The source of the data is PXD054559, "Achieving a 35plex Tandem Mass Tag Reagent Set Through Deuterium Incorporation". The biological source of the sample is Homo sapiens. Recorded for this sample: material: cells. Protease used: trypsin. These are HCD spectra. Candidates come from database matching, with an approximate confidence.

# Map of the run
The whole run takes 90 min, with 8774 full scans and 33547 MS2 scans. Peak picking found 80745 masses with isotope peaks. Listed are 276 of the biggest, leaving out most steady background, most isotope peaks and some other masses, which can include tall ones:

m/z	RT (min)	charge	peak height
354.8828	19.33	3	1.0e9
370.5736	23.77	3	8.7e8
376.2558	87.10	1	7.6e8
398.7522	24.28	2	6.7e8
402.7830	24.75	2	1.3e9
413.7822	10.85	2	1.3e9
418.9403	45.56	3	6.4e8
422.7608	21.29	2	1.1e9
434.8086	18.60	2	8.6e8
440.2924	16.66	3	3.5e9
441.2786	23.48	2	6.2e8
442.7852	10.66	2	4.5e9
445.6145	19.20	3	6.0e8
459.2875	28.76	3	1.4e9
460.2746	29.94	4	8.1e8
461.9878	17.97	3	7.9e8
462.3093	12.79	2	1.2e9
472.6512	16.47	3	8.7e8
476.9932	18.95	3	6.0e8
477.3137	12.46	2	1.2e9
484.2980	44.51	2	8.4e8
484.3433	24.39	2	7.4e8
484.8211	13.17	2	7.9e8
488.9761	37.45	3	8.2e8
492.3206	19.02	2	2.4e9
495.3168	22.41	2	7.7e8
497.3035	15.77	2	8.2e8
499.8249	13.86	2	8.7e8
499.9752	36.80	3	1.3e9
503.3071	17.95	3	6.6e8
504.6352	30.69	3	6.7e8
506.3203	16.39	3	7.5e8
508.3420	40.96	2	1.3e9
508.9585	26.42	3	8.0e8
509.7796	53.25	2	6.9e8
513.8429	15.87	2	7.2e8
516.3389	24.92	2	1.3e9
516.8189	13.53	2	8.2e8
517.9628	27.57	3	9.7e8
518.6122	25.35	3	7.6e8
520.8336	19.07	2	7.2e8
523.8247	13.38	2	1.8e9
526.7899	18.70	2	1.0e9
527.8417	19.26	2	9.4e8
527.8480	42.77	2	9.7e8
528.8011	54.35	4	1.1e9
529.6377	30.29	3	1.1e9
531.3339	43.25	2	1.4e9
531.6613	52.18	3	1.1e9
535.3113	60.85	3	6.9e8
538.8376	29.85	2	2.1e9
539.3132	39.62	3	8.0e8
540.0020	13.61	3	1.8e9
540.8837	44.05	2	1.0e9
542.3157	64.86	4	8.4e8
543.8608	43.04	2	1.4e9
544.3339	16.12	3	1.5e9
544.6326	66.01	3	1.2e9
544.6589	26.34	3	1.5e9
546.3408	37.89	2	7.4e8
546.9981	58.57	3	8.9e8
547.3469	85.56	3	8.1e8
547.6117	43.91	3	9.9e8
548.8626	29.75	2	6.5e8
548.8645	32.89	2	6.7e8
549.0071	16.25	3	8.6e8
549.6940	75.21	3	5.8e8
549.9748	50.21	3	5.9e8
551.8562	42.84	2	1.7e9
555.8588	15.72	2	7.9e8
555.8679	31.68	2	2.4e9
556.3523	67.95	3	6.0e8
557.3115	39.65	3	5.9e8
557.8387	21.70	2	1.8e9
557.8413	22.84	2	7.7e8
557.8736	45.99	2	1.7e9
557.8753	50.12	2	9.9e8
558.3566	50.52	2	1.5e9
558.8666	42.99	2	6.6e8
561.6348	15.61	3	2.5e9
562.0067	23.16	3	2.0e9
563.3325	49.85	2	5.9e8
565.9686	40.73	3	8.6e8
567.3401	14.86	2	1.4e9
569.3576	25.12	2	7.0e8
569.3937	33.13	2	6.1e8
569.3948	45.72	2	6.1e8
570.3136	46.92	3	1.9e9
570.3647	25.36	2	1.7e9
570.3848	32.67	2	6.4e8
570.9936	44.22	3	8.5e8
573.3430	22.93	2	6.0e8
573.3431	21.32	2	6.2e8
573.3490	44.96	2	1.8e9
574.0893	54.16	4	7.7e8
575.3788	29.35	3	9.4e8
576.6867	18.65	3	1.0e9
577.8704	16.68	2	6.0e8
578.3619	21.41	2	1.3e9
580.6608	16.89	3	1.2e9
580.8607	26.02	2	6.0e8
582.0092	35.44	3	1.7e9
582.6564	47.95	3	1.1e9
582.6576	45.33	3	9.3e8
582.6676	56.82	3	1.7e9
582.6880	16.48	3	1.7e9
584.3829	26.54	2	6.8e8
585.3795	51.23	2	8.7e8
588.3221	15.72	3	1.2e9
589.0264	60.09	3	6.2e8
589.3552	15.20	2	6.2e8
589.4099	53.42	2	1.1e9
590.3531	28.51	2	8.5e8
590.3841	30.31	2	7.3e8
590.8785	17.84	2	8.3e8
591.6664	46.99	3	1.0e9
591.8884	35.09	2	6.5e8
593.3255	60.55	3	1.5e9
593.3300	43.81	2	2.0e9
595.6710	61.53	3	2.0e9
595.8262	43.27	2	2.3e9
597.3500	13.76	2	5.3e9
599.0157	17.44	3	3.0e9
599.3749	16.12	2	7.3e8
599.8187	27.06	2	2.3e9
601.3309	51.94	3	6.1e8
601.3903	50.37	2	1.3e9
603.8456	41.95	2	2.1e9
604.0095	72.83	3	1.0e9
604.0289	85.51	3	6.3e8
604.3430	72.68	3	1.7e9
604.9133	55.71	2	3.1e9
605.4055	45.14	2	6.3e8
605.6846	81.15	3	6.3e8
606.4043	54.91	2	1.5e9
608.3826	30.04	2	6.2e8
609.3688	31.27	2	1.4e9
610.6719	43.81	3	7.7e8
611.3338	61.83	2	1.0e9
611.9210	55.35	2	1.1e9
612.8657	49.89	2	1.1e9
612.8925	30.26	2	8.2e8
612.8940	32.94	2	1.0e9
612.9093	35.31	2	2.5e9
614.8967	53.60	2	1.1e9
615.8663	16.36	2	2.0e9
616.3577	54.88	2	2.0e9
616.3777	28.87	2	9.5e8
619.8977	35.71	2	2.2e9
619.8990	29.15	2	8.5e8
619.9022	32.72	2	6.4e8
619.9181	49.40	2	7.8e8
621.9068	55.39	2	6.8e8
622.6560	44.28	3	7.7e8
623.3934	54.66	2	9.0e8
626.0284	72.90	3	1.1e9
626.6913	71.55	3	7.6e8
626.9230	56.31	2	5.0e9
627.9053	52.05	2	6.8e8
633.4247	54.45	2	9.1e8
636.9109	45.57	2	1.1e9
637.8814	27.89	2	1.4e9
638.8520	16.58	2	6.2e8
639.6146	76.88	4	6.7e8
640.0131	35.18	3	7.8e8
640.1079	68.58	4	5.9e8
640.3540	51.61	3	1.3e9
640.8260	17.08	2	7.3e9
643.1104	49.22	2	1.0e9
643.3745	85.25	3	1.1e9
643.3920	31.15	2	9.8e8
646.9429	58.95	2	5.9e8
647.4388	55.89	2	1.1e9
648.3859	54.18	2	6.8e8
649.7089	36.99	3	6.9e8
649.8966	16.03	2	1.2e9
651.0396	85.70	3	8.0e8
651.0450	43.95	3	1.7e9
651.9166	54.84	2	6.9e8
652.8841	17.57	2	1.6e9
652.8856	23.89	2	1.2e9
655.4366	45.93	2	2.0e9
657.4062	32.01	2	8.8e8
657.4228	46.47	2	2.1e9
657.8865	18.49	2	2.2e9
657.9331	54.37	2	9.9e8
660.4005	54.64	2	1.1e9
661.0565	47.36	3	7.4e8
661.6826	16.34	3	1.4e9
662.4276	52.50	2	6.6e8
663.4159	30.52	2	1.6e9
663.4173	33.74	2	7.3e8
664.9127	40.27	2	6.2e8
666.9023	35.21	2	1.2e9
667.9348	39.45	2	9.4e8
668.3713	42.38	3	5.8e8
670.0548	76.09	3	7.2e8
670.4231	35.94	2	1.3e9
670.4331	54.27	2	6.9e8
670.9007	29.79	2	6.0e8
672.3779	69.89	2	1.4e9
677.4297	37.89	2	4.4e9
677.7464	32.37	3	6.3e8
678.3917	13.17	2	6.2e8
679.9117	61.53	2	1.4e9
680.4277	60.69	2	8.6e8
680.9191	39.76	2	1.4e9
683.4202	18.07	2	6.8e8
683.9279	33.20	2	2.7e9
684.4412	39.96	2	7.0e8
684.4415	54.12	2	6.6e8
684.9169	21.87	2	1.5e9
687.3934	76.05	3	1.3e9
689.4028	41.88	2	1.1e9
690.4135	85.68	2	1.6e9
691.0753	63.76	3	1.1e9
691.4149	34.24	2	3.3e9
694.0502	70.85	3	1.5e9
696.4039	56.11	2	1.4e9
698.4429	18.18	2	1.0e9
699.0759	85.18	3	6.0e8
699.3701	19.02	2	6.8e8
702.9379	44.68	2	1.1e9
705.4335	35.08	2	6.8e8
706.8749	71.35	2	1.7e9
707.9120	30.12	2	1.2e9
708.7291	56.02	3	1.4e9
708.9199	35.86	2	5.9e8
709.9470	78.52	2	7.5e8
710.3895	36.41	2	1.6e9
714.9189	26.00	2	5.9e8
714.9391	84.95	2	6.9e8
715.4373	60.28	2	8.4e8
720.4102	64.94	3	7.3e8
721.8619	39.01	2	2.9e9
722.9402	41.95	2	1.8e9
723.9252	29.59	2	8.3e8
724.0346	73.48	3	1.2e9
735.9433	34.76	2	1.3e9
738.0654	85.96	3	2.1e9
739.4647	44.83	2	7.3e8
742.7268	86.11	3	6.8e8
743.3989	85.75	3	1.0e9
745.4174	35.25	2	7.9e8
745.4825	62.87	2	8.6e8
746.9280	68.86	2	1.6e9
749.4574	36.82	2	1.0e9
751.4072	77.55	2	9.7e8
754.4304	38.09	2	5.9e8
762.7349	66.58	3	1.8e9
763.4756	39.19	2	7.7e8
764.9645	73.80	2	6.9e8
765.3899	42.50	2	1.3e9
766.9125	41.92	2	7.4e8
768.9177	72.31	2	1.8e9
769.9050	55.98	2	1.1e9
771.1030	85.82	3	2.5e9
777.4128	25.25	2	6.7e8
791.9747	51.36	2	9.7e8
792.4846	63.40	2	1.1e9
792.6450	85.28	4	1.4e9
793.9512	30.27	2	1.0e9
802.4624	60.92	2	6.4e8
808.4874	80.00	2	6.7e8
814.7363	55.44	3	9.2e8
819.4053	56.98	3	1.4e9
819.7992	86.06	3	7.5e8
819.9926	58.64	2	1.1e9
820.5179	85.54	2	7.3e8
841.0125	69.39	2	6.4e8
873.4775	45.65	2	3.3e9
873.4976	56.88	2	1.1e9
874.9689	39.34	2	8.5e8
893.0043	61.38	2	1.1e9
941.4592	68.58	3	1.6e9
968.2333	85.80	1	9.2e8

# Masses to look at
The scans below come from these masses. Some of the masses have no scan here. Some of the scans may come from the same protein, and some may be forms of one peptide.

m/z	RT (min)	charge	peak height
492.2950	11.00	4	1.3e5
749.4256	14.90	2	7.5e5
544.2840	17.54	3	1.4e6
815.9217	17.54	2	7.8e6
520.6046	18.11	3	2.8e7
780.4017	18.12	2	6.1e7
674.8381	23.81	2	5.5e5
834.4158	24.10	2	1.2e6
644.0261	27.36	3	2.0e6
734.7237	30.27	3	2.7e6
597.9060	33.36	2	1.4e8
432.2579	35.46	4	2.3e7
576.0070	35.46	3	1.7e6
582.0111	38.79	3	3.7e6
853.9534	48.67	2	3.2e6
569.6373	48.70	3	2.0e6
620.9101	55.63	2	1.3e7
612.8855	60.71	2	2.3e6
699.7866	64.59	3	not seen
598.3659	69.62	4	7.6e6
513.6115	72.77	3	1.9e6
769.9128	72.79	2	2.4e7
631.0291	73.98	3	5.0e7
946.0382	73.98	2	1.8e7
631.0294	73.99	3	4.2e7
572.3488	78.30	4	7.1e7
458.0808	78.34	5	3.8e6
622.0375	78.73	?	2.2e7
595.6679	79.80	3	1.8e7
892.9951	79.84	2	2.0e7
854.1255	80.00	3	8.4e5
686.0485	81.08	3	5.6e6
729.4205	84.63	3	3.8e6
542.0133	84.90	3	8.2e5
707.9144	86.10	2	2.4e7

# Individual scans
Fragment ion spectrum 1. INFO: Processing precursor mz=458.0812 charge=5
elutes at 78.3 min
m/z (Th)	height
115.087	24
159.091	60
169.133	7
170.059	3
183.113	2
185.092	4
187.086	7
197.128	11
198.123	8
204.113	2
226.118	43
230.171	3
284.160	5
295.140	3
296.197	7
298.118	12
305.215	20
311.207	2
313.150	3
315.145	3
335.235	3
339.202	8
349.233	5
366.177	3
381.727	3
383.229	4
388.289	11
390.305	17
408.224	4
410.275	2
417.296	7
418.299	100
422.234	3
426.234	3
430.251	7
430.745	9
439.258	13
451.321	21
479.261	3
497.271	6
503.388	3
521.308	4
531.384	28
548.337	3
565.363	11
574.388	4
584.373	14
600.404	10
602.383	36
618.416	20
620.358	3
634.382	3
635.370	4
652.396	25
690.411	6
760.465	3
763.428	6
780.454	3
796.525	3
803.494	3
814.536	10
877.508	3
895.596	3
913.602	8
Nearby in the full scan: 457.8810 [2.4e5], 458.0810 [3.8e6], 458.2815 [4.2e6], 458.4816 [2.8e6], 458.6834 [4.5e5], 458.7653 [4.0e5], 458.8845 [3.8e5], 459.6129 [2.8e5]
Matched peaks:
418.299  b1
226.118  internal PQ
531.384  b2
652.396  y3
451.321  y1
305.215  cleaved tag
618.416  b3
390.305  a1
439.258  y5 2+
565.363  y2
197.128  internal PV
814.536  b5
600.404  b3-H2O
430.745  y5-NH3 2+
198.123  internal PQ-CO
913.602  b6
339.202  internal PQI
296.197  internal PVV
169.133  internal PV-CO
430.251  y5-H2O 2+
497.271  internal PQISA
763.428  y4-NH3
284.160  internal SPV
383.229  internal SPVV
521.308  internal PVVPQ
635.370  y3-NH3
185.092  internal SP
313.150  internal PQS
895.596  b6-H2O
295.140  internal PQS-H2O
548.337  y2-NH3
796.525  b5-H2O
877.508  y5
503.388  a2
426.234  internal PQIS
634.382  y3-H2O
780.454  y4
381.727  y4-H2O 2+
Peptide: (tmtpro)-LLSPVVPQISAPQSNK(tmtpro)
Confidence: very strong, 99%
Alternatives: -
Source protein: Nuclear pore complex protein Nup93 (NUP93, Q8N1F7)

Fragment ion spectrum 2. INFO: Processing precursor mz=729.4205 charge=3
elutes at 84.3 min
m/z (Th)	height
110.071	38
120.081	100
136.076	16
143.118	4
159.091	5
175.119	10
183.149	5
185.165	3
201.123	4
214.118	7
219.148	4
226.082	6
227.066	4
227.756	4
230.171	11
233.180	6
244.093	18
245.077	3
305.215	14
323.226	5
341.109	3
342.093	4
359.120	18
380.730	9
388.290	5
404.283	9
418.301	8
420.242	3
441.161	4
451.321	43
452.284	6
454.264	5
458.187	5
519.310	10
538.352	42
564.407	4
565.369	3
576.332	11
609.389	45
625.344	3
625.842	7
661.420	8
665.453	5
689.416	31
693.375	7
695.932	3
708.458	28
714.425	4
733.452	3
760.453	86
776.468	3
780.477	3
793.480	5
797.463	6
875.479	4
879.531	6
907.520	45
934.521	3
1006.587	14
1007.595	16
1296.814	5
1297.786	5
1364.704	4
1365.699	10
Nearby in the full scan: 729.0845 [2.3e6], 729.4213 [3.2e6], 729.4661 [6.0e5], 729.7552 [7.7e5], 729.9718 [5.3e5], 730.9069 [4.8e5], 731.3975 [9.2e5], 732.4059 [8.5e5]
Matched peaks:
120.081  Imm-F
760.453  b5
609.389  y3
907.520  b6
451.321  y1
538.352  y2
689.416  b4
708.458  y4
359.120  internal NED
244.093  internal NE
1007.595  b7 isotope
305.215  cleaved tag
1006.587  b7
576.332  b3
1365.699  b10 isotope
519.310  b2
404.283  b1
661.420  a4
214.118  internal VN
879.531  a6
226.082  internal NE-H2O
458.187  internal VNED
1364.704  b10
227.066  internal ED-H2O
245.077  internal ED
341.109  internal NED-H2O
Peptide: (tmtpro)-VDGLAFVNEDIVASK(tmtpro) as its M+1 isotope
Confidence: very strong, 99%
Alternatives: -
Source protein: Leucine-rich repeat and WD repeat-containing protein 1 (LRWD1, Q9UFC0)

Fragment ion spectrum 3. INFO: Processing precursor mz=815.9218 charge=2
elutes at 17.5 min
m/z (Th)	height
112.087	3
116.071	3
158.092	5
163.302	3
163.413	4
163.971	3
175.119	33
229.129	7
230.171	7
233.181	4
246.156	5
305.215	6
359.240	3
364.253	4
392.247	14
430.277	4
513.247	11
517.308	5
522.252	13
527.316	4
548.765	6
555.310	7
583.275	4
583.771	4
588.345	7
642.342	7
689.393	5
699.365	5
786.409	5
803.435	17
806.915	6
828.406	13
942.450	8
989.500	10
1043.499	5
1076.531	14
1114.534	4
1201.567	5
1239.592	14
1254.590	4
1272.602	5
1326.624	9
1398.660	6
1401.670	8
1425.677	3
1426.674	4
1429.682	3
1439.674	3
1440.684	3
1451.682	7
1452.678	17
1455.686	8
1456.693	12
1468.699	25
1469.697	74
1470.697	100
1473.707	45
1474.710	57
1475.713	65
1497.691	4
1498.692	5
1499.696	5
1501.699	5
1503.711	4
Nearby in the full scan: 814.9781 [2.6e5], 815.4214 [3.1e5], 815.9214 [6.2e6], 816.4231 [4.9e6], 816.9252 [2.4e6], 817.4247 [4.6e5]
Matched peaks:
175.119  y1
803.435  y8
1239.592  y12
392.247  b1
1076.531  y11
828.406  b5
989.500  y10
942.450  b6
642.342  b3
229.129  y2-NH3
588.345  y6
555.310  b2
305.215  cleaved tag
806.915  precursor-H2O 2+
246.156  y2
689.393  y7
786.409  y8-NH3
517.308  y5
699.365  b4
1272.602  b10
1201.567  b9
1043.499  b7
158.092  y1-NH3
430.277  y4
1254.590  b10-H2O
1114.534  b8
527.316  a2
364.253  a1
112.087  Imm-R-NH3
359.240  y3
Peptide: (tmtpro)-SYSGENTASAIAR
Confidence: very strong, 99%
Alternatives: -
Source protein: Focadhesin (FOCAD, Q5VW36)

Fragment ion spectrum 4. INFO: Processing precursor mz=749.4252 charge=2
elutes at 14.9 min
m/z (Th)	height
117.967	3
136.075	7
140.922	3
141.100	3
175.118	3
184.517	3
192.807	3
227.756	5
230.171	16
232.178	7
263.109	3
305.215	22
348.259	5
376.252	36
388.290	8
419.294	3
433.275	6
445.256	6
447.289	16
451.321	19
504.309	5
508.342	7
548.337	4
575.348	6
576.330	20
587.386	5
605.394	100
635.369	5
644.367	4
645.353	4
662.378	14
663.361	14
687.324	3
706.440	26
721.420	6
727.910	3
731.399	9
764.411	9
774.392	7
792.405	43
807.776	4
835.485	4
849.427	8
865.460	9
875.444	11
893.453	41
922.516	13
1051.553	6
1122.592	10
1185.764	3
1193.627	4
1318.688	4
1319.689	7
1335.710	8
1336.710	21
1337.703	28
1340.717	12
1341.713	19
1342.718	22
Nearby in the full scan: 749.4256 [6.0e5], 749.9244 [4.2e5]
Matched peaks:
605.394  y3
792.405  b5
893.453  b6
376.252  b1
706.440  y4
305.215  cleaved tag
576.330  b3
451.321  y1
447.289  b2
663.361  b4
922.516  y6
875.444  b6-H2O
1122.592  y8
764.411  a5
865.460  a6
508.342  y2
774.392  b5-H2O
1051.553  y7
587.386  y3-H2O
348.259  a1
635.369  a4
645.353  b4-H2O
835.485  y5
548.337  a3
419.294  a2
Peptide: (tmtpro)-AAESETPGK(tmtpro)
Confidence: very strong, 99%
Alternatives: -
Source protein: Ribosomal L1 domain-containing protein 1 (RSL1D1, O76021)

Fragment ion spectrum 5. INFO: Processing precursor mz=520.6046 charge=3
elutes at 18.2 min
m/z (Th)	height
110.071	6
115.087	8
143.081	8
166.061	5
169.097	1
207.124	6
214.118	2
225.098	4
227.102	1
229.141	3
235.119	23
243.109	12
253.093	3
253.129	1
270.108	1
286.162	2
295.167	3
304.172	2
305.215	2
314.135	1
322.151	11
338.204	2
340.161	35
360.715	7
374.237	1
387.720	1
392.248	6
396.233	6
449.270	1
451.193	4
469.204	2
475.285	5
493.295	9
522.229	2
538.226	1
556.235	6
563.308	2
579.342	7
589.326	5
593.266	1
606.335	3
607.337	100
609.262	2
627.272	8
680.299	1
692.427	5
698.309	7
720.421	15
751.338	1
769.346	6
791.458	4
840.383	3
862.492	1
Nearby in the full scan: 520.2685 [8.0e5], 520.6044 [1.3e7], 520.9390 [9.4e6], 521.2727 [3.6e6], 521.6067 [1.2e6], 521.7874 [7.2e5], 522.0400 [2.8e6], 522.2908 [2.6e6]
Matched peaks:
607.337  b3
340.161  y3
235.119  internal PH
720.421  b4
243.109  y2
322.151  y3-H2O
493.295  b2
143.081  internal AA
115.087  internal AA-CO
627.272  y6
579.342  a3
698.309  y7
769.346  y8
556.235  y5
392.248  b1
207.124  internal PH-CO
110.071  Imm-H
692.427  a4
475.285  b2-H2O
589.326  b3-H2O
791.458  b5
451.193  y4-H2O
225.098  y2-H2O
840.383  y9
214.118  internal AAA
305.215  cleaved tag
609.262  y6-H2O
469.204  y4
538.226  y5-H2O
680.299  y7-H2O
227.102  internal EP
314.135  internal SEP
751.338  y8-H2O
862.492  b6
Peptide: (tmtpro)-STNIAAAASEPHS
Confidence: very strong, 99%
Alternatives: -
Source protein: 5'-deoxynucleotidase HDDC2 (HDDC2, Q7Z4H3)

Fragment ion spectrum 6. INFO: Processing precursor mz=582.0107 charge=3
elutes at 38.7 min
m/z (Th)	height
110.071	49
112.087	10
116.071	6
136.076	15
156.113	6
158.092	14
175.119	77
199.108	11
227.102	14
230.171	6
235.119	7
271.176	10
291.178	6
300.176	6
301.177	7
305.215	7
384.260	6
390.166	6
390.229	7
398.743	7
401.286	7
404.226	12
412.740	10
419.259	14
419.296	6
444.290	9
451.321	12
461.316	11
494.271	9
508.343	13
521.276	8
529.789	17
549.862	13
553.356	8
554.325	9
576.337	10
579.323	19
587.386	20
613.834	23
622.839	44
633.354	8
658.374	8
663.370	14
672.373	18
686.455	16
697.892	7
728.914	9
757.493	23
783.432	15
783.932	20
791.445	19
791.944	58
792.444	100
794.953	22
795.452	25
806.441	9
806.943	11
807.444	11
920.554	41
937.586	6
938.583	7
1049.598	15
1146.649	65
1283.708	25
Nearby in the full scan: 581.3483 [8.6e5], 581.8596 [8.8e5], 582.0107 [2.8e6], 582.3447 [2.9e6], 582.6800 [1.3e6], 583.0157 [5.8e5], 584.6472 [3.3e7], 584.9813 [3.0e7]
Matched peaks:
175.119  y1
1146.649  y10
110.071  Imm-H
622.839  b8 2+
920.554  y8
1283.708  y11
613.834  b8-H2O 2+
757.493  y7
587.386  y5
579.323  b7 2+
672.373  b9 2+
529.789  b6 2+
686.455  y6
136.076  Imm-Y
1049.598  y9
158.092  y1-NH3
227.102  internal PE
663.370  b9-H2O 2+
404.226  b4-NH3 2+
199.108  internal PE-CO
807.444  b4-NH3
461.316  b1
271.176  y2-NH3
576.337  precursor-NH3 3+
112.087  Imm-R-NH3
412.740  b4 2+
728.914  b10 2+
494.271  b5 2+
521.276  b6-NH3 2+
633.354  y11-H2O 2+
305.215  cleaved tag
235.119  internal HP
401.286  y3
384.260  y3-NH3
390.166  internal PEY
291.178  b2-NH3 2+
Peptide: (tmtpro)-RHPEYAVSVLLR
Confidence: very strong, 99%
Alternatives: -
Source protein: Albumin (ALB, P02769, Bos taurus), a common contaminant

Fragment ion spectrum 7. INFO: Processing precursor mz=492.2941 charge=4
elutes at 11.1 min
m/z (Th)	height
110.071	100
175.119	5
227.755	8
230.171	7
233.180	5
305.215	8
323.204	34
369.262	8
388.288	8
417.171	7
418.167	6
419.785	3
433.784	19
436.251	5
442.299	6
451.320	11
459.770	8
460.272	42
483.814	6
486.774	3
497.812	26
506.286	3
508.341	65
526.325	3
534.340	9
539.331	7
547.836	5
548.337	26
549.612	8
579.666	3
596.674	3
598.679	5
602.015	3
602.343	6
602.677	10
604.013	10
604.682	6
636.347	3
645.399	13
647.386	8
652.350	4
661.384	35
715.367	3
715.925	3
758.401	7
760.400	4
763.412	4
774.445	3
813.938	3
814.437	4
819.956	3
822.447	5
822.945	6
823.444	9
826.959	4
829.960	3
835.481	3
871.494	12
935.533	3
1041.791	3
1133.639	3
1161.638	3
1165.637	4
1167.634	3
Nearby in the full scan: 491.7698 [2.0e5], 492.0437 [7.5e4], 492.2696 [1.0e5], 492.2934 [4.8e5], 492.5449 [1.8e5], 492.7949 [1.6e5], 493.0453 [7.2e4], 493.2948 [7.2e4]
Matched peaks:
110.071  Imm-H
508.341  y2
661.384  b6 2+
323.204  y3 2+
548.337  b4 2+
497.812  b3 2+
433.784  b2 2+
645.399  y3
871.494  y5
451.320  y1
305.215  cleaved tag
369.262  b1 2+
539.331  b4-H2O 2+
436.251  y5 2+
774.445  y4
486.774  y6 2+
Peptide: (tmtpro)-K(tmtpro)EQTPEHGK(tmtpro)
Confidence: very strong, 99%
Alternatives: -
Source protein: Ribosomal L1 domain-containing protein 1 (RSL1D1, O76021)

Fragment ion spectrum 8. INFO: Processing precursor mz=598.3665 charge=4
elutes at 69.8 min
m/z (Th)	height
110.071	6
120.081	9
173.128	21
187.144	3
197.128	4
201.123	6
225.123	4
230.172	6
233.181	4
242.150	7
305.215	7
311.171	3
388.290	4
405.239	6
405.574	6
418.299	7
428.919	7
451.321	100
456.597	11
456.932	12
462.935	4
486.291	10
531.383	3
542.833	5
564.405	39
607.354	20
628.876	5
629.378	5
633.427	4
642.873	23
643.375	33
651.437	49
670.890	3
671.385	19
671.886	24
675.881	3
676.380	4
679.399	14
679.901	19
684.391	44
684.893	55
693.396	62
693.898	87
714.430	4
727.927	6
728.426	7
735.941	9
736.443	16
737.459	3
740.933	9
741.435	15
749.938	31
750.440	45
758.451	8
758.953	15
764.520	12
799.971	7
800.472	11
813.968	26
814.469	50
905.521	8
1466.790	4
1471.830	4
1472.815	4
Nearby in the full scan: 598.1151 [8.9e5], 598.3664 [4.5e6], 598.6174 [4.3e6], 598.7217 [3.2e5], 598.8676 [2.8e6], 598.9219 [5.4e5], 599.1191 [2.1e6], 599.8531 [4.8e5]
Matched peaks:
451.321  y1
693.898  b9 2+ isotope
693.396  b9 2+
684.893  b9-H2O 2+ isotope
814.469  b11 2+ isotope
651.437  y3
750.440  b10 2+ isotope
684.391  b9-H2O 2+
564.405  y2
643.375  b8 2+ isotope
749.938  b10 2+
813.968  b11 2+
642.873  b8 2+
173.128  internal LS-CO
607.354  b7 2+
741.435  b10-H2O 2+ isotope
764.520  y4
486.291  b5 2+
740.933  b10-H2O 2+
905.521  b13-NH3 2+
305.215  cleaved tag
428.919  b8 3+
242.150  internal LQ
405.574  b7 3+ isotope
110.071  Imm-H
201.123  internal LS
405.239  b7 3+
542.833  b6 2+
633.427  y3-H2O
737.459  b3
Peptide: (tmtpro)-YLRPHLEATLQLSLK(tmtpro)
Confidence: very strong, 98%
Alternatives: -
Source protein: Importin-5 (IPO5, O00410)

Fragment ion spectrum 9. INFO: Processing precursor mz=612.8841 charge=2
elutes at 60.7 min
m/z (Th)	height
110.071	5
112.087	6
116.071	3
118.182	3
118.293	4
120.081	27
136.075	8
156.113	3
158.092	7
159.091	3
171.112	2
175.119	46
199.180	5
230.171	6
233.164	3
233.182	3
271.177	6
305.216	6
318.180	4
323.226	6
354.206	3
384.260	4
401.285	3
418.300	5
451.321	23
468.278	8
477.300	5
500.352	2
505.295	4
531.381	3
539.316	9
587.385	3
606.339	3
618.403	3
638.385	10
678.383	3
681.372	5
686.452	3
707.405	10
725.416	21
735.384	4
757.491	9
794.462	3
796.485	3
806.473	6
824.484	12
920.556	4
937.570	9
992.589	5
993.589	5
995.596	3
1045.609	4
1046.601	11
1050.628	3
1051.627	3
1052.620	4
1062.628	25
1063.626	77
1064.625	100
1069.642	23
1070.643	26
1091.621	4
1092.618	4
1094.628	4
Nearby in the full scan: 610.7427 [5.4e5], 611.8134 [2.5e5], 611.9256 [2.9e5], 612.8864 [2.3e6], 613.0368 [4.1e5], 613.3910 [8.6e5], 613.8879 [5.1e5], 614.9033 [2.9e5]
Relative to scan 6, this peptide measures about 519.26 Da lighter. The peaks in common include that scan's y1, y3, y5, y6 and y7.
Matched peaks:
175.119  y1
725.416  b4
824.484  b5
707.405  b4-H2O
638.385  b3
937.570  b6
757.491  y7
539.316  b2
136.075  Imm-Y
468.278  b1
158.092  y1-NH3
271.177  y2-NH3
305.216  cleaved tag
806.473  b5-H2O
112.087  Imm-R-NH3
384.260  y3-NH3
401.285  y3
587.385  y5
686.452  y6
796.485  a5
500.352  y4
Peptide: (tmtpro)-YAVSVLLR
Confidence: very strong, 99%
Alternatives: -
Source protein: Albumin (ALB, P02769, Bos taurus), a common contaminant

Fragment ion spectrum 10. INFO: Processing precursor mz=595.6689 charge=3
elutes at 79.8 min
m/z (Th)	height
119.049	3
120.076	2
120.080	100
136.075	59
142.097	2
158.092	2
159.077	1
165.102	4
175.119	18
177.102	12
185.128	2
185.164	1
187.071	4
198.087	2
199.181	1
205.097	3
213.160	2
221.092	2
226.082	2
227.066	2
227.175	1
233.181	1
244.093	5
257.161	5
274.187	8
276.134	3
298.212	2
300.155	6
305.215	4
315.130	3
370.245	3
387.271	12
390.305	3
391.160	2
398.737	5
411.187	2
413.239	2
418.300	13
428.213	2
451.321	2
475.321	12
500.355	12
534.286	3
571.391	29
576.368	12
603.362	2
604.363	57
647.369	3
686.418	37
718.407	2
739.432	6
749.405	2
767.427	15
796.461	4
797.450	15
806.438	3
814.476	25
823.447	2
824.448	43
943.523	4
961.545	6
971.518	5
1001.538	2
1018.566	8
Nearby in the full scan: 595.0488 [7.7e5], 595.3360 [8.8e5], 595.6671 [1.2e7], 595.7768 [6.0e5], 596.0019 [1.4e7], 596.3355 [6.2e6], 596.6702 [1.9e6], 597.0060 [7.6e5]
Matched peaks:
120.080  Imm-F
136.075  Imm-Y
604.363  b3
824.448  b5
686.418  y6
571.391  y5
814.476  y7
175.119  y1
797.450  y7-NH3
767.427  b4
418.300  b1
500.355  y4
576.368  a3
387.271  y3
177.102  internal GF-CO
475.321  b2
1018.566  y9
274.187  y2
300.155  internal N(deam)AL
739.432  a4
961.545  y8
244.093  internal QN(deam)
257.161  y2-NH3
971.518  b6
943.523  a6
305.215  cleaved tag
187.071  internal GE
315.130  internal QN(deam)A
390.305  a1
205.097  internal GF
806.438  b5-H2O
276.134  internal FQ
370.245  y3-NH3
428.213  internal QN(deam)AL
158.092  y1-NH3
1001.538  y9-NH3
413.239  internal N(deam)ALI
221.092  internal YG
391.160  internal FQN(deam)
298.212  internal ALI
213.160  internal IV
185.128  internal AL
185.164  internal IV-CO
159.077  internal GE-CO
227.175  internal LI
199.181  internal LI-CO
Peptide: (tmtpro)-LGEYGFQN(deam)ALIVR
Confidence: very strong, 99%
Alternatives: -
Source protein: Albumin (ALB, P02769, Bos taurus), a common contaminant

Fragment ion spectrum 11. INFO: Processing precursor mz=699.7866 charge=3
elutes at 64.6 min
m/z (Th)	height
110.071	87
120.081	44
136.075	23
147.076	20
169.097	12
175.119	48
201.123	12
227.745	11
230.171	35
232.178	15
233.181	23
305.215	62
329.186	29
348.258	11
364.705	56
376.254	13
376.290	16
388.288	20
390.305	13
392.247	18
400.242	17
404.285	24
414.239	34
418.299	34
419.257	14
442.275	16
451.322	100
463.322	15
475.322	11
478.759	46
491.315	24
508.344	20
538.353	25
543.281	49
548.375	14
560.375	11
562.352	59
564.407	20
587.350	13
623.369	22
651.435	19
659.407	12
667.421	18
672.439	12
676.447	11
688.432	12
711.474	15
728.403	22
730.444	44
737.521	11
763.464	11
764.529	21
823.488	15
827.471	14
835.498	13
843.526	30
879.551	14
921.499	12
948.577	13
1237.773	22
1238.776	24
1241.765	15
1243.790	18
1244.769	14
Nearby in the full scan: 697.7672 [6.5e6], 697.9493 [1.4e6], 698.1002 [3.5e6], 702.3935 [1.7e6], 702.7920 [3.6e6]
Matched peaks:
451.322  y1
305.215  cleaved tag
538.353  y2
764.529  y4
508.344  b4-NH3 2+
651.435  y3
667.421  b7 2+
879.551  y5
560.375  b5 2+
737.521  b1
Peptide: (tmtpro)-K(tmtpro)VPVSVN(deam)LLSK(tmtpro)
Confidence: very strong, 99%
Alternatives: -
Source protein: Ribosomal L1 domain-containing protein 1 (RSL1D1, O76021)

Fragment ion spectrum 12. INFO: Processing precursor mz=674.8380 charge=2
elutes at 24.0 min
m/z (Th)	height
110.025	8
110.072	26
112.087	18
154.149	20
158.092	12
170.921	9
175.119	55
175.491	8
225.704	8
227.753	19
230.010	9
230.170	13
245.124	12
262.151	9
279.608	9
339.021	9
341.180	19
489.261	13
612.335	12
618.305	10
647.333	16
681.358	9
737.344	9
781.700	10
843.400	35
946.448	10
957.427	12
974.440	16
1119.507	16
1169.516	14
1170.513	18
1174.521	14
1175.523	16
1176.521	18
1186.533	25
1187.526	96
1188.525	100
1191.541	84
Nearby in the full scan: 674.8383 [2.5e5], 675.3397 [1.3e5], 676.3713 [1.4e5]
Matched peaks:
175.119  y1
843.400  b5
112.087  Imm-R-NH3
974.440  b6
158.092  y1-NH3
612.335  b3
957.427  y8
245.124  y2-NH3
946.448  a6
737.344  y6
262.151  y2
Peptide: (tmtpro)-SGYC(cam)AMISR
Confidence: very strong, 99%
Alternatives: -
Source protein: Complex I intermediate-associated protein 30, mitochondrial (NDUFAF1, Q9Y375)

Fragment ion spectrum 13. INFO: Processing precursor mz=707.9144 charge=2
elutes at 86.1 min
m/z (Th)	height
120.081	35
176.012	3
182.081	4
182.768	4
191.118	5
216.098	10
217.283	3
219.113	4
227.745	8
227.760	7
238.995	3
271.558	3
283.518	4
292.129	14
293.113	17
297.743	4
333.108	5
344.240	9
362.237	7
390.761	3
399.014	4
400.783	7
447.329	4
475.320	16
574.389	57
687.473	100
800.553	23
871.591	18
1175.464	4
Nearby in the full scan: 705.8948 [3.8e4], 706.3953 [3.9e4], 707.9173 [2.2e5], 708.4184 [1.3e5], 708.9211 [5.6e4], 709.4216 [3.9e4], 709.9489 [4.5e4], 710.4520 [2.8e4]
Matched peaks:
687.473  b4
574.389  b3
120.081  Imm-F
800.553  b5
871.591  b6
293.113  y2-NH3
475.320  b2
292.129  y2-H2O
216.098  internal SQ
362.237  b1
191.118  internal AF-CO
219.113  internal AF
182.081  y1
447.329  a2
Peptide: (tmtpro)-GLVLIAFSQY
Confidence: very strong, 99%
Alternatives: -
Source protein: Albumin (ALB, P02769, Bos taurus), a common contaminant

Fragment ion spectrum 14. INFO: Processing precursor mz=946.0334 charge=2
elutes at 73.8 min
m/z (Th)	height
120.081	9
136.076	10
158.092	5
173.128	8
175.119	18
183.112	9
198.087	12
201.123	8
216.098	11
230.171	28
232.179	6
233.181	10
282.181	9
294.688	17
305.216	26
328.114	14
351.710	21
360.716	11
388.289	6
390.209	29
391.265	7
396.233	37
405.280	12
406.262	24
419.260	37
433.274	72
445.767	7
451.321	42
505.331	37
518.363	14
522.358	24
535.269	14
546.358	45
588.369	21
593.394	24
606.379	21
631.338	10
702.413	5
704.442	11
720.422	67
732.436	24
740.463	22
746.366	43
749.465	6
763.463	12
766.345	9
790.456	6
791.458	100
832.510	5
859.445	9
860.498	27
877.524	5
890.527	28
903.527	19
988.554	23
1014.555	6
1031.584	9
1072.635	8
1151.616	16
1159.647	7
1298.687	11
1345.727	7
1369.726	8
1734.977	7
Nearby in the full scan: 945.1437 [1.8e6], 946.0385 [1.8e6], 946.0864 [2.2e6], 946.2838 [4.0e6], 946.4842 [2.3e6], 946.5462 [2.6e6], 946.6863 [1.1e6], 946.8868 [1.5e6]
Matched peaks:
433.274  b1
546.358  b2
451.321  y1
505.331  y2-NH3
860.498  b4
305.216  cleaved tag
732.436  b3
593.394  y3
522.358  y2
988.554  b5
740.463  y4
903.527  y5
1151.616  b6
518.363  a2
405.280  a1
1298.687  b7
704.442  a3
136.076  Imm-Y
1031.584  y6
120.081  Imm-F
1369.726  b8
1159.647  y7
1345.727  y8
1014.555  y6-NH3
Peptide: (tmtpro)-QIWQQYFAAK(tmtpro)
Confidence: strong, 90%
Alternatives: -
Source protein: ATP synthase mitochondrial F1 complex assembly factor 1 (ATPAF1, Q5TC12)

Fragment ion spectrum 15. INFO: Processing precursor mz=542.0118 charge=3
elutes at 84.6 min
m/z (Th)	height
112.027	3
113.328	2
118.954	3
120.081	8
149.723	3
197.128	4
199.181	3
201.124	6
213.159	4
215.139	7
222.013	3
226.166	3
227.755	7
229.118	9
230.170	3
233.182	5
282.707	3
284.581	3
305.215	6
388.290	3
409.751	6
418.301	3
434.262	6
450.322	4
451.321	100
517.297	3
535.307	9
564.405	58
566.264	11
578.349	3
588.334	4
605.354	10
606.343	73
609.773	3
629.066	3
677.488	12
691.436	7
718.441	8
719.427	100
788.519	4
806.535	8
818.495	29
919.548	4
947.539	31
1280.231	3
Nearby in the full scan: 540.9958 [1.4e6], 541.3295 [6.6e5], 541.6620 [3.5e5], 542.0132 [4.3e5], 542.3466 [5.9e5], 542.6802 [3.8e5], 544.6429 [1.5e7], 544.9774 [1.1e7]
Matched peaks:
451.321  y1
719.427  b4
606.343  b3
564.405  y2
947.539  b6
818.495  b5
677.488  y3
535.307  b2
229.118  internal VE
806.535  y4
691.436  a4
434.262  b1
305.215  cleaved tag
201.124  internal VE-CO
919.548  a6
213.159  internal LV
788.519  y4-H2O
588.334  b3-H2O
517.297  b2-H2O
578.349  a3
226.166  y1 2+
282.707  y2 2+
Peptide: (tmtpro)-Q(deam)TALVELLK(tmtpro)
Confidence: very strong, 99%
Alternatives: -
Source protein: Albumin (ALB, P02769, Bos taurus), a common contaminant

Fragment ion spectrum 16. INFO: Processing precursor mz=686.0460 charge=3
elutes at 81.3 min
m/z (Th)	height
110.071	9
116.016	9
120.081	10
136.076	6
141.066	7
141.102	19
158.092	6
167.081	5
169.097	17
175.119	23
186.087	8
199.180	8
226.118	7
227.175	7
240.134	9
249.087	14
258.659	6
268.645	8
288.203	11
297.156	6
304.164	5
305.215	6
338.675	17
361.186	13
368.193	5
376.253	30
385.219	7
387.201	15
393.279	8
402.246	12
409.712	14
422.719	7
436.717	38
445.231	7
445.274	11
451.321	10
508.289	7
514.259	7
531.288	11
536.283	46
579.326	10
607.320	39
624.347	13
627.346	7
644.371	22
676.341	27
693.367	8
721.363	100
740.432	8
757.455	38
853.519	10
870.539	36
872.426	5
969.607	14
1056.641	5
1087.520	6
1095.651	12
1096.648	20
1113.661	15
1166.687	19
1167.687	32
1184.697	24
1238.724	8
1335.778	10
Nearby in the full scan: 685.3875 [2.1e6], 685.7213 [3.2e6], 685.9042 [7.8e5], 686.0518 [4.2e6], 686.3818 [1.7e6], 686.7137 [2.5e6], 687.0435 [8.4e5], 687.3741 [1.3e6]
Matched peaks: no ion series assigned
Peptide: unknown

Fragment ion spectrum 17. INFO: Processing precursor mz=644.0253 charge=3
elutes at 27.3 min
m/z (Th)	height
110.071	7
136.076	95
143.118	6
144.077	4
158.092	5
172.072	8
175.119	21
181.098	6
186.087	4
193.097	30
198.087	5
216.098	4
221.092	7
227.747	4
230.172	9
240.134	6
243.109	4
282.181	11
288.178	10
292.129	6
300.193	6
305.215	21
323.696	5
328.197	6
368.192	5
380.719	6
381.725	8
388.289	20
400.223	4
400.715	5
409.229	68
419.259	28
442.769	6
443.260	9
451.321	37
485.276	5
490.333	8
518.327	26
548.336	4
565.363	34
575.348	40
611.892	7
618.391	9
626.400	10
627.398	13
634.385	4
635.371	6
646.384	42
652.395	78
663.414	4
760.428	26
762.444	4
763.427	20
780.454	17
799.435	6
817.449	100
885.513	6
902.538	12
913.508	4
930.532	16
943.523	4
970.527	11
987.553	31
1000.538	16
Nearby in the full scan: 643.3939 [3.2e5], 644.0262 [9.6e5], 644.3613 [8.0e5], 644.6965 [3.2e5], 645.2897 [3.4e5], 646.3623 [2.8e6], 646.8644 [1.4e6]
Matched peaks:
817.449  b6
136.076  Imm-Y
652.395  y3
646.384  b4
575.348  b3
451.321  y1
565.363  y2
987.553  b8
193.097  internal GY-CO
419.259  b1
518.327  b2
760.428  b5
305.215  cleaved tag
763.427  y4-NH3
780.454  y4
930.532  b7
1000.538  y6
902.538  a7
970.527  b8-NH3
618.391  a4
381.725  y4-H2O 2+
490.333  a2
172.072  internal NG
221.092  internal GY
799.435  b6-H2O
292.129  internal YQ
635.371  y3-NH3
198.087  internal QS-H2O
158.092  internal AN-CO
216.098  internal QS
243.109  internal GAN
943.523  y5
186.087  internal AN
913.508  b7-NH3
762.444  y4-H2O
144.077  internal NG-CO
634.385  y3-H2O
548.336  y2-NH3
Peptide: (tmtpro)-NVGANGIGYQSNK(tmtpro)
Confidence: very strong, 99%
Alternatives: -
Source protein: Chondroitin sulfate N-acetylgalactosaminyltransferase 2 (CSGALNACT2, Q8N6G5)

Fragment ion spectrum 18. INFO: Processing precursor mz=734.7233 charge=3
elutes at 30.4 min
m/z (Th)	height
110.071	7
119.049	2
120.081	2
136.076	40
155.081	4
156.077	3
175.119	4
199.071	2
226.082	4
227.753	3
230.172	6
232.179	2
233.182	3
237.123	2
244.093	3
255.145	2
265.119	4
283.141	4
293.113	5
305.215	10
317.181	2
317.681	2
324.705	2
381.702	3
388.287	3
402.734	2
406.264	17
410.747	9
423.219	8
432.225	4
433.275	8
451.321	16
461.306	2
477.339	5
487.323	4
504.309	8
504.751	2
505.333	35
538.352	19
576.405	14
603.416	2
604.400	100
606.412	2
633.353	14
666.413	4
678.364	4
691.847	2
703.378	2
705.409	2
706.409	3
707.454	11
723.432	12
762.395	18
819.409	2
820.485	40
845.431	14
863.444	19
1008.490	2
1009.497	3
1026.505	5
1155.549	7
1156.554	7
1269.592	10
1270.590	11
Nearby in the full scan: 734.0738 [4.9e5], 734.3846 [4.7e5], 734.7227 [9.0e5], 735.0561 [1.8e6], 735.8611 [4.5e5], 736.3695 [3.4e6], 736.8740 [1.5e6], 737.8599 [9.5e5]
Matched peaks:
820.485  y5
136.076  Imm-Y
538.352  y2
863.444  b5
762.395  b4
451.321  y1
845.431  b5-H2O
633.353  b3
723.432  y4
1270.590  b8 isotope
305.215  cleaved tag
1269.592  b8
410.747  y5 2+
433.275  b1
504.309  b2
1156.554  b7 isotope
1155.549  b7
293.113  internal YE
1026.505  b6
283.141  internal PGQ
155.081  internal PG
265.119  internal TY
226.082  internal EN-H2O
666.413  y3
244.093  internal EN
706.409  y4-NH3
1009.497  b6-H2O isotope
324.705  y3-H2O 2+
1008.490  b6-H2O
237.123  internal TY-CO
Peptide: (tmtpro)-QAEETYENIPGQSK(tmtpro)
Confidence: very strong, 99%
Alternatives: -
Source protein: Importin-5 (IPO5, O00410)

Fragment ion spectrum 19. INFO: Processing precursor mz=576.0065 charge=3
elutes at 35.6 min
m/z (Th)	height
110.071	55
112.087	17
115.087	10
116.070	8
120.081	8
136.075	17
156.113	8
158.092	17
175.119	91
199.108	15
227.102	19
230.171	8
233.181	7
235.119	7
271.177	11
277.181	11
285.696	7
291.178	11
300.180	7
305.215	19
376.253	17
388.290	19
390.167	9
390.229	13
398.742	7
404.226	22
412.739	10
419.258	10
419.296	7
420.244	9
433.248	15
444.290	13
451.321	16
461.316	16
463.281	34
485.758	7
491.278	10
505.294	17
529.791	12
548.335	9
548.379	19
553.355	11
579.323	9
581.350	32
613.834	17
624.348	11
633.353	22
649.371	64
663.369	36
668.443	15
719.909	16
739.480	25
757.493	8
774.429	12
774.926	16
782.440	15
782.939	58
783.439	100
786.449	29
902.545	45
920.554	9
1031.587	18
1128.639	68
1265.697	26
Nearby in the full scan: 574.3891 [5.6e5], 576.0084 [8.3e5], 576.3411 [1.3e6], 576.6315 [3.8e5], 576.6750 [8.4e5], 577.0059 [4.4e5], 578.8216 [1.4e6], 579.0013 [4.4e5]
Against scan 6, the neutral mass is about 18.01 Da lighter. Shared peaks include scan 6's b1, b4 2+, b6 2+, b7 2+ and y1. Shifted by that mass, divided by the ion's charge: scan 6's b8 2+ to 613.834, b9 2+ to 663.369, b10 2+ to 719.909, y6 to 668.443, y7 to 739.480.
Matched peaks:
175.119  y1
1128.639  y10
110.071  Imm-H
902.545  y8
663.369  b9 2+
581.350  b2-NH3
1265.697  y11
739.480  y7
633.353  y11 2+
404.226  b4-NH3 2+
227.102  internal PE
305.215  cleaved tag
1031.587  y9
158.092  y1-NH3
613.834  b8 2+
112.087  Imm-R-NH3
136.075  Imm-Y
719.909  b10 2+
461.316  b1
668.443  y6
199.108  internal PE-CO
529.791  b6 2+
291.178  b2-NH3 2+
271.177  y2-NH3
624.348  y11-H2O 2+
412.739  b4 2+
390.167  internal PEY
579.323  b7 2+
235.119  internal HP
485.758  b5-NH3 2+
Peptide: (tmtpro)-RHPEYAVS(-h2o)VLLR
Confidence: strong, 90%
Alternatives: -
Source protein: Albumin (ALB, P02769, Bos taurus), a common contaminant

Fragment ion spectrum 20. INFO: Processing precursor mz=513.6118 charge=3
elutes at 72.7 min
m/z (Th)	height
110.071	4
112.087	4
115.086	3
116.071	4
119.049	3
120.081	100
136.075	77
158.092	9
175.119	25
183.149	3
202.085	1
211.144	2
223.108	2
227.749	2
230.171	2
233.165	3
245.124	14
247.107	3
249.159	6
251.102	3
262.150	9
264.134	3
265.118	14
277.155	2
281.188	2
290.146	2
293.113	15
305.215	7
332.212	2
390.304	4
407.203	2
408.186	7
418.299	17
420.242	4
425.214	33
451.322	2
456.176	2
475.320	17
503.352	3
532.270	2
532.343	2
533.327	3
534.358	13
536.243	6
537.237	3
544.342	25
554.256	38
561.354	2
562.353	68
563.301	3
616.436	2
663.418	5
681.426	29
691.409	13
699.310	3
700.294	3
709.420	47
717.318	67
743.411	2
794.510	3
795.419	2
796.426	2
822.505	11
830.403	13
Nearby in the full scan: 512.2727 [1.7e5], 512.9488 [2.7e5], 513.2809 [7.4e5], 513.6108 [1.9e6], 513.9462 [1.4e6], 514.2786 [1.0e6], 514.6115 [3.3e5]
Matched peaks:
120.081  Imm-F
136.075  Imm-Y
562.353  b3
717.318  y5
709.420  b4
554.256  y4
425.214  y3
681.426  a4
175.119  y1
544.342  b3-H2O
475.320  b2
418.299  b1
293.113  internal YE
265.118  internal YE-CO
245.124  y2-NH3
534.358  a3
830.403  y6
691.409  b4-H2O
822.505  b5
158.092  y1-NH3
262.150  y2
408.186  y3-NH3
305.215  cleaved tag
536.243  y4-H2O
249.159  internal LY-CO
390.304  a1
112.087  Imm-R-NH3
699.310  y5-H2O
794.510  a5
251.102  internal YS
700.294  y5-NH3
456.176  internal YEY
277.155  internal LY
407.203  y3-H2O
223.108  internal YS-CO
Peptide: (tmtpro)-LGSFLYEYSR
Confidence: very strong, 99%
Alternatives: -
Source protein: Albumin (ALB, P02769, Bos taurus), a common contaminant

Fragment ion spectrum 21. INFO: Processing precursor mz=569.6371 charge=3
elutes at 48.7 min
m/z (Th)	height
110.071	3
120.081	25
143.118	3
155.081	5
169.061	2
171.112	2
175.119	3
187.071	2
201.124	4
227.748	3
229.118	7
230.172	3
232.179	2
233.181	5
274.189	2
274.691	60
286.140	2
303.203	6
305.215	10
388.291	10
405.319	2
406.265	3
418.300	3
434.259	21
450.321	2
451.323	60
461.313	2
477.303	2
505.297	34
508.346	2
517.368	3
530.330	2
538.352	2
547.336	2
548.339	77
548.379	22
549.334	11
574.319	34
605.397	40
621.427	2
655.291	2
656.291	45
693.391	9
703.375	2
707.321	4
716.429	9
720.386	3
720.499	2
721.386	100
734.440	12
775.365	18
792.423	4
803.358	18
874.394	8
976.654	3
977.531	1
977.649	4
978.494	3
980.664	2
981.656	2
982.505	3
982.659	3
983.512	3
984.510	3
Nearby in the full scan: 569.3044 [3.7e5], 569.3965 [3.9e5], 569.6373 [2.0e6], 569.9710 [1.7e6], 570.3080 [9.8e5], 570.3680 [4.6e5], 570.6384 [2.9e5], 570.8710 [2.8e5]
Matched peaks:
451.323  y1
274.691  y2 2+
656.291  b3
605.397  y3
505.297  b2
120.081  Imm-F
548.379  y2
434.259  b1
803.358  b4
775.365  a4
734.440  y4
305.215  cleaved tag
716.429  y4-H2O
874.394  b5
229.118  internal VE
303.203  y3 2+
155.081  internal GP
201.124  internal VE-CO
406.265  a1
143.118  internal AV-CO
169.061  internal EG-H2O
477.303  a2
286.140  internal VEG
171.112  internal AV
187.071  internal EG
Peptide: (tmtpro)-EAC(triox)FAVEGPK(tmtpro)
Confidence: strong, 90%
Alternatives: -
Source protein: Albumin (ALB, P02769, Bos taurus), a common contaminant

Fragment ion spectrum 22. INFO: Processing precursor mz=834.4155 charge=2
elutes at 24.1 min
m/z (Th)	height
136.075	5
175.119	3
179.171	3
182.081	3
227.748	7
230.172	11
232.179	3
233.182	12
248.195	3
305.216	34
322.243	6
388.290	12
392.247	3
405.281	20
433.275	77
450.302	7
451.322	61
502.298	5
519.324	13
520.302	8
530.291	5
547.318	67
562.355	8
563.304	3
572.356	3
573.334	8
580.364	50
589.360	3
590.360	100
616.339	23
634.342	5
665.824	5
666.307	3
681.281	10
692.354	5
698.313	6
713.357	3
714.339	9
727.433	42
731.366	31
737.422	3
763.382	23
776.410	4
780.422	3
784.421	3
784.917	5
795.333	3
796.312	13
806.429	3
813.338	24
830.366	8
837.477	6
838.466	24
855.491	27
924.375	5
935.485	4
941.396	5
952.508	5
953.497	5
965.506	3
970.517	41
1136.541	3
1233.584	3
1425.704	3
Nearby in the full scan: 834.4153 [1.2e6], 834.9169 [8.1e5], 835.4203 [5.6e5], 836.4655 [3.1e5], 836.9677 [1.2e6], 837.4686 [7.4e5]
Matched peaks:
433.275  b1
547.318  b2
451.322  y1
580.364  y2
727.433  y3
970.517  y5
305.216  cleaved tag
855.491  y4
813.338  b4
838.466  y4-NH3
405.281  a1
519.324  a2
796.312  b4-NH3
681.281  b3-NH3
562.355  y2-H2O
698.313  b3
837.477  y4-H2O
924.375  b5-NH3
530.291  b2-NH3
952.508  y5-H2O
941.396  b5
953.497  y5-NH3
795.333  b4-H2O
Peptide: (tmtpro)-QNC(triox)DQFEK(tmtpro)
Confidence: strong, 90%
Alternatives: -
Source protein: Albumin (ALB, P02769, Bos taurus), a common contaminant

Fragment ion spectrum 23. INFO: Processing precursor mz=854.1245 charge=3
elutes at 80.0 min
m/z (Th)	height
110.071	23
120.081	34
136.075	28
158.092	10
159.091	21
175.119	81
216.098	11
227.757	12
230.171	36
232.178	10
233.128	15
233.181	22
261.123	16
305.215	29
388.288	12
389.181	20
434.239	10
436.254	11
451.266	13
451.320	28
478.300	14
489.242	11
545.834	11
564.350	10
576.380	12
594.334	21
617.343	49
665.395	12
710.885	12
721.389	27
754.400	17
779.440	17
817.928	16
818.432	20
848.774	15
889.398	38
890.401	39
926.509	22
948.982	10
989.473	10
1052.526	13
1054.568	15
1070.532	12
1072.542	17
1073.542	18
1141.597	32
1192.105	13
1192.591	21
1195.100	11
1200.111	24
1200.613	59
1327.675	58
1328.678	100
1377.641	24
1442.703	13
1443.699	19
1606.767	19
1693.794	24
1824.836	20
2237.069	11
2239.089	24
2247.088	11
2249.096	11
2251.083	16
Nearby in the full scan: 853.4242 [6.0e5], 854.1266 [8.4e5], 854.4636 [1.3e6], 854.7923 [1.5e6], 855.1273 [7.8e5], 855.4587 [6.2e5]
Matched peaks:
175.119  y1
1327.675  y10
617.343  b5 2+
120.081  Imm-F
1141.597  y9
305.215  cleaved tag
136.075  Imm-Y
926.509  y7
159.091  Imm-W
818.432  b8 2+ isotope
1443.699  y11 isotope
779.440  y6
817.928  b8 2+
1054.568  y8
478.300  b3 2+
451.266  y3
1442.703  y11
665.395  y5
564.350  y4
158.092  y1-NH3
434.239  y3-NH3
Peptide: (tmtpro)-K(tmtpro)MSYDWSQFNTLYLR
Confidence: very strong, 98%
Alternatives: -
Source protein: Complex I intermediate-associated protein 30, mitochondrial (NDUFAF1, Q9Y375)

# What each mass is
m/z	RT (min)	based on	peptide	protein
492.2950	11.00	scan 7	(tmtpro)-K(tmtpro)EQTPEHGK(tmtpro)	RSL1D1
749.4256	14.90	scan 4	(tmtpro)-AAESETPGK(tmtpro)	RSL1D1
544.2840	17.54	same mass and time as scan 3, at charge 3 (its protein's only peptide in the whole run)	(tmtpro)-SYSGENTASAIAR	FOCAD (rests on one peptide)
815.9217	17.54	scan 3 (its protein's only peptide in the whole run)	(tmtpro)-SYSGENTASAIAR	FOCAD (rests on one peptide)
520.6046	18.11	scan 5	(tmtpro)-STNIAAAASEPHS	HDDC2
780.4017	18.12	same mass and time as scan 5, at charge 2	(tmtpro)-STNIAAAASEPHS	HDDC2
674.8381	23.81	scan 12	(tmtpro)-SGYC(cam)AMISR	NDUFAF1
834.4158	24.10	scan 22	(tmtpro)-QNC(triox)DQFEK(tmtpro)	ALB of Bos taurus, a contaminant
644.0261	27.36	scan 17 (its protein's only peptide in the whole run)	(tmtpro)-NVGANGIGYQSNK(tmtpro)	CSGALNACT2 (rests on one peptide)
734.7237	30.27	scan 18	(tmtpro)-QAEETYENIPGQSK(tmtpro)	IPO5
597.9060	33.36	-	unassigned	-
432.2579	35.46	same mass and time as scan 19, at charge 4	(tmtpro)-RHPEYAVS(-h2o)VLLR	ALB of Bos taurus, a contaminant
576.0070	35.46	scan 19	(tmtpro)-RHPEYAVS(-h2o)VLLR	ALB of Bos taurus, a contaminant
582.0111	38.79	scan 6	(tmtpro)-RHPEYAVSVLLR	ALB of Bos taurus, a contaminant
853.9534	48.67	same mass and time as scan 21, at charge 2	(tmtpro)-EAC(triox)FAVEGPK(tmtpro)	ALB of Bos taurus, a contaminant
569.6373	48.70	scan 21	(tmtpro)-EAC(triox)FAVEGPK(tmtpro)	ALB of Bos taurus, a contaminant
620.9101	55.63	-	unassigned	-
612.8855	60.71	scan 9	(tmtpro)-YAVSVLLR	ALB of Bos taurus, a contaminant
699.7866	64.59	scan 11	(tmtpro)-K(tmtpro)VPVSVN(deam)LLSK(tmtpro)	RSL1D1
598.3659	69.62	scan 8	(tmtpro)-YLRPHLEATLQLSLK(tmtpro)	IPO5
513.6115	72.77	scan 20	(tmtpro)-LGSFLYEYSR	ALB of Bos taurus, a contaminant
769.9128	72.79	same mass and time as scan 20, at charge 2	(tmtpro)-LGSFLYEYSR	ALB of Bos taurus, a contaminant
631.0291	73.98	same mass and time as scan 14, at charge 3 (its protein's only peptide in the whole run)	(tmtpro)-QIWQQYFAAK(tmtpro)	ATPAF1 (rests on one peptide)
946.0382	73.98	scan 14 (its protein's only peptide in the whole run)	(tmtpro)-QIWQQYFAAK(tmtpro)	ATPAF1 (rests on one peptide)
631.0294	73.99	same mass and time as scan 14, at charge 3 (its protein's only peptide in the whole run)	(tmtpro)-QIWQQYFAAK(tmtpro)	ATPAF1 (rests on one peptide)
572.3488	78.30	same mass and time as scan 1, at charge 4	(tmtpro)-LLSPVVPQISAPQSNK(tmtpro)	NUP93
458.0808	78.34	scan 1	(tmtpro)-LLSPVVPQISAPQSNK(tmtpro)	NUP93
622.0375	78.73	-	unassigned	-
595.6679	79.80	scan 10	(tmtpro)-LGEYGFQN(deam)ALIVR	ALB of Bos taurus, a contaminant
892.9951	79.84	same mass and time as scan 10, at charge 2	(tmtpro)-LGEYGFQN(deam)ALIVR	ALB of Bos taurus, a contaminant
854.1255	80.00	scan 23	(tmtpro)-K(tmtpro)MSYDWSQFNTLYLR	NDUFAF1
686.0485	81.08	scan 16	unassigned	-
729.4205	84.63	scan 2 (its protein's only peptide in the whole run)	(tmtpro)-VDGLAFVNEDIVASK(tmtpro) as its M+1 isotope	LRWD1 (rests on one peptide)
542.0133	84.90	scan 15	(tmtpro)-Q(deam)TALVELLK(tmtpro)	ALB of Bos taurus, a contaminant
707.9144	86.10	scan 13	(tmtpro)-GLVLIAFSQY	ALB of Bos taurus, a contaminant

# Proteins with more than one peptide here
- Scans 4, 7 and 11: 3 peptides of Ribosomal L1 domain-containing protein 1 (RSL1D1, O76021). These scans cover residues 178-188, 337-345 and 418-426 of its 490 residues.
- Scans 6, 9, 10, 13, 15, 19, 20, 21 and 22: 8 peptides of Albumin (ALB, P02769, Bos taurus), a common contaminant. These scans cover residues 45-54, 350-371, 413-433, 549-557 and 588-597 of its 607 residues.
- Scans 8 and 18: 2 peptides of Importin-5 (IPO5, O00410). These scans cover residues 28-41 and 250-264 of its 1097 residues.
- Scans 12 and 23: 2 peptides of Complex I intermediate-associated protein 30, mitochondrial (NDUFAF1, Q9Y375). These scans cover residues 180-188 and 197-211 of its 327 residues.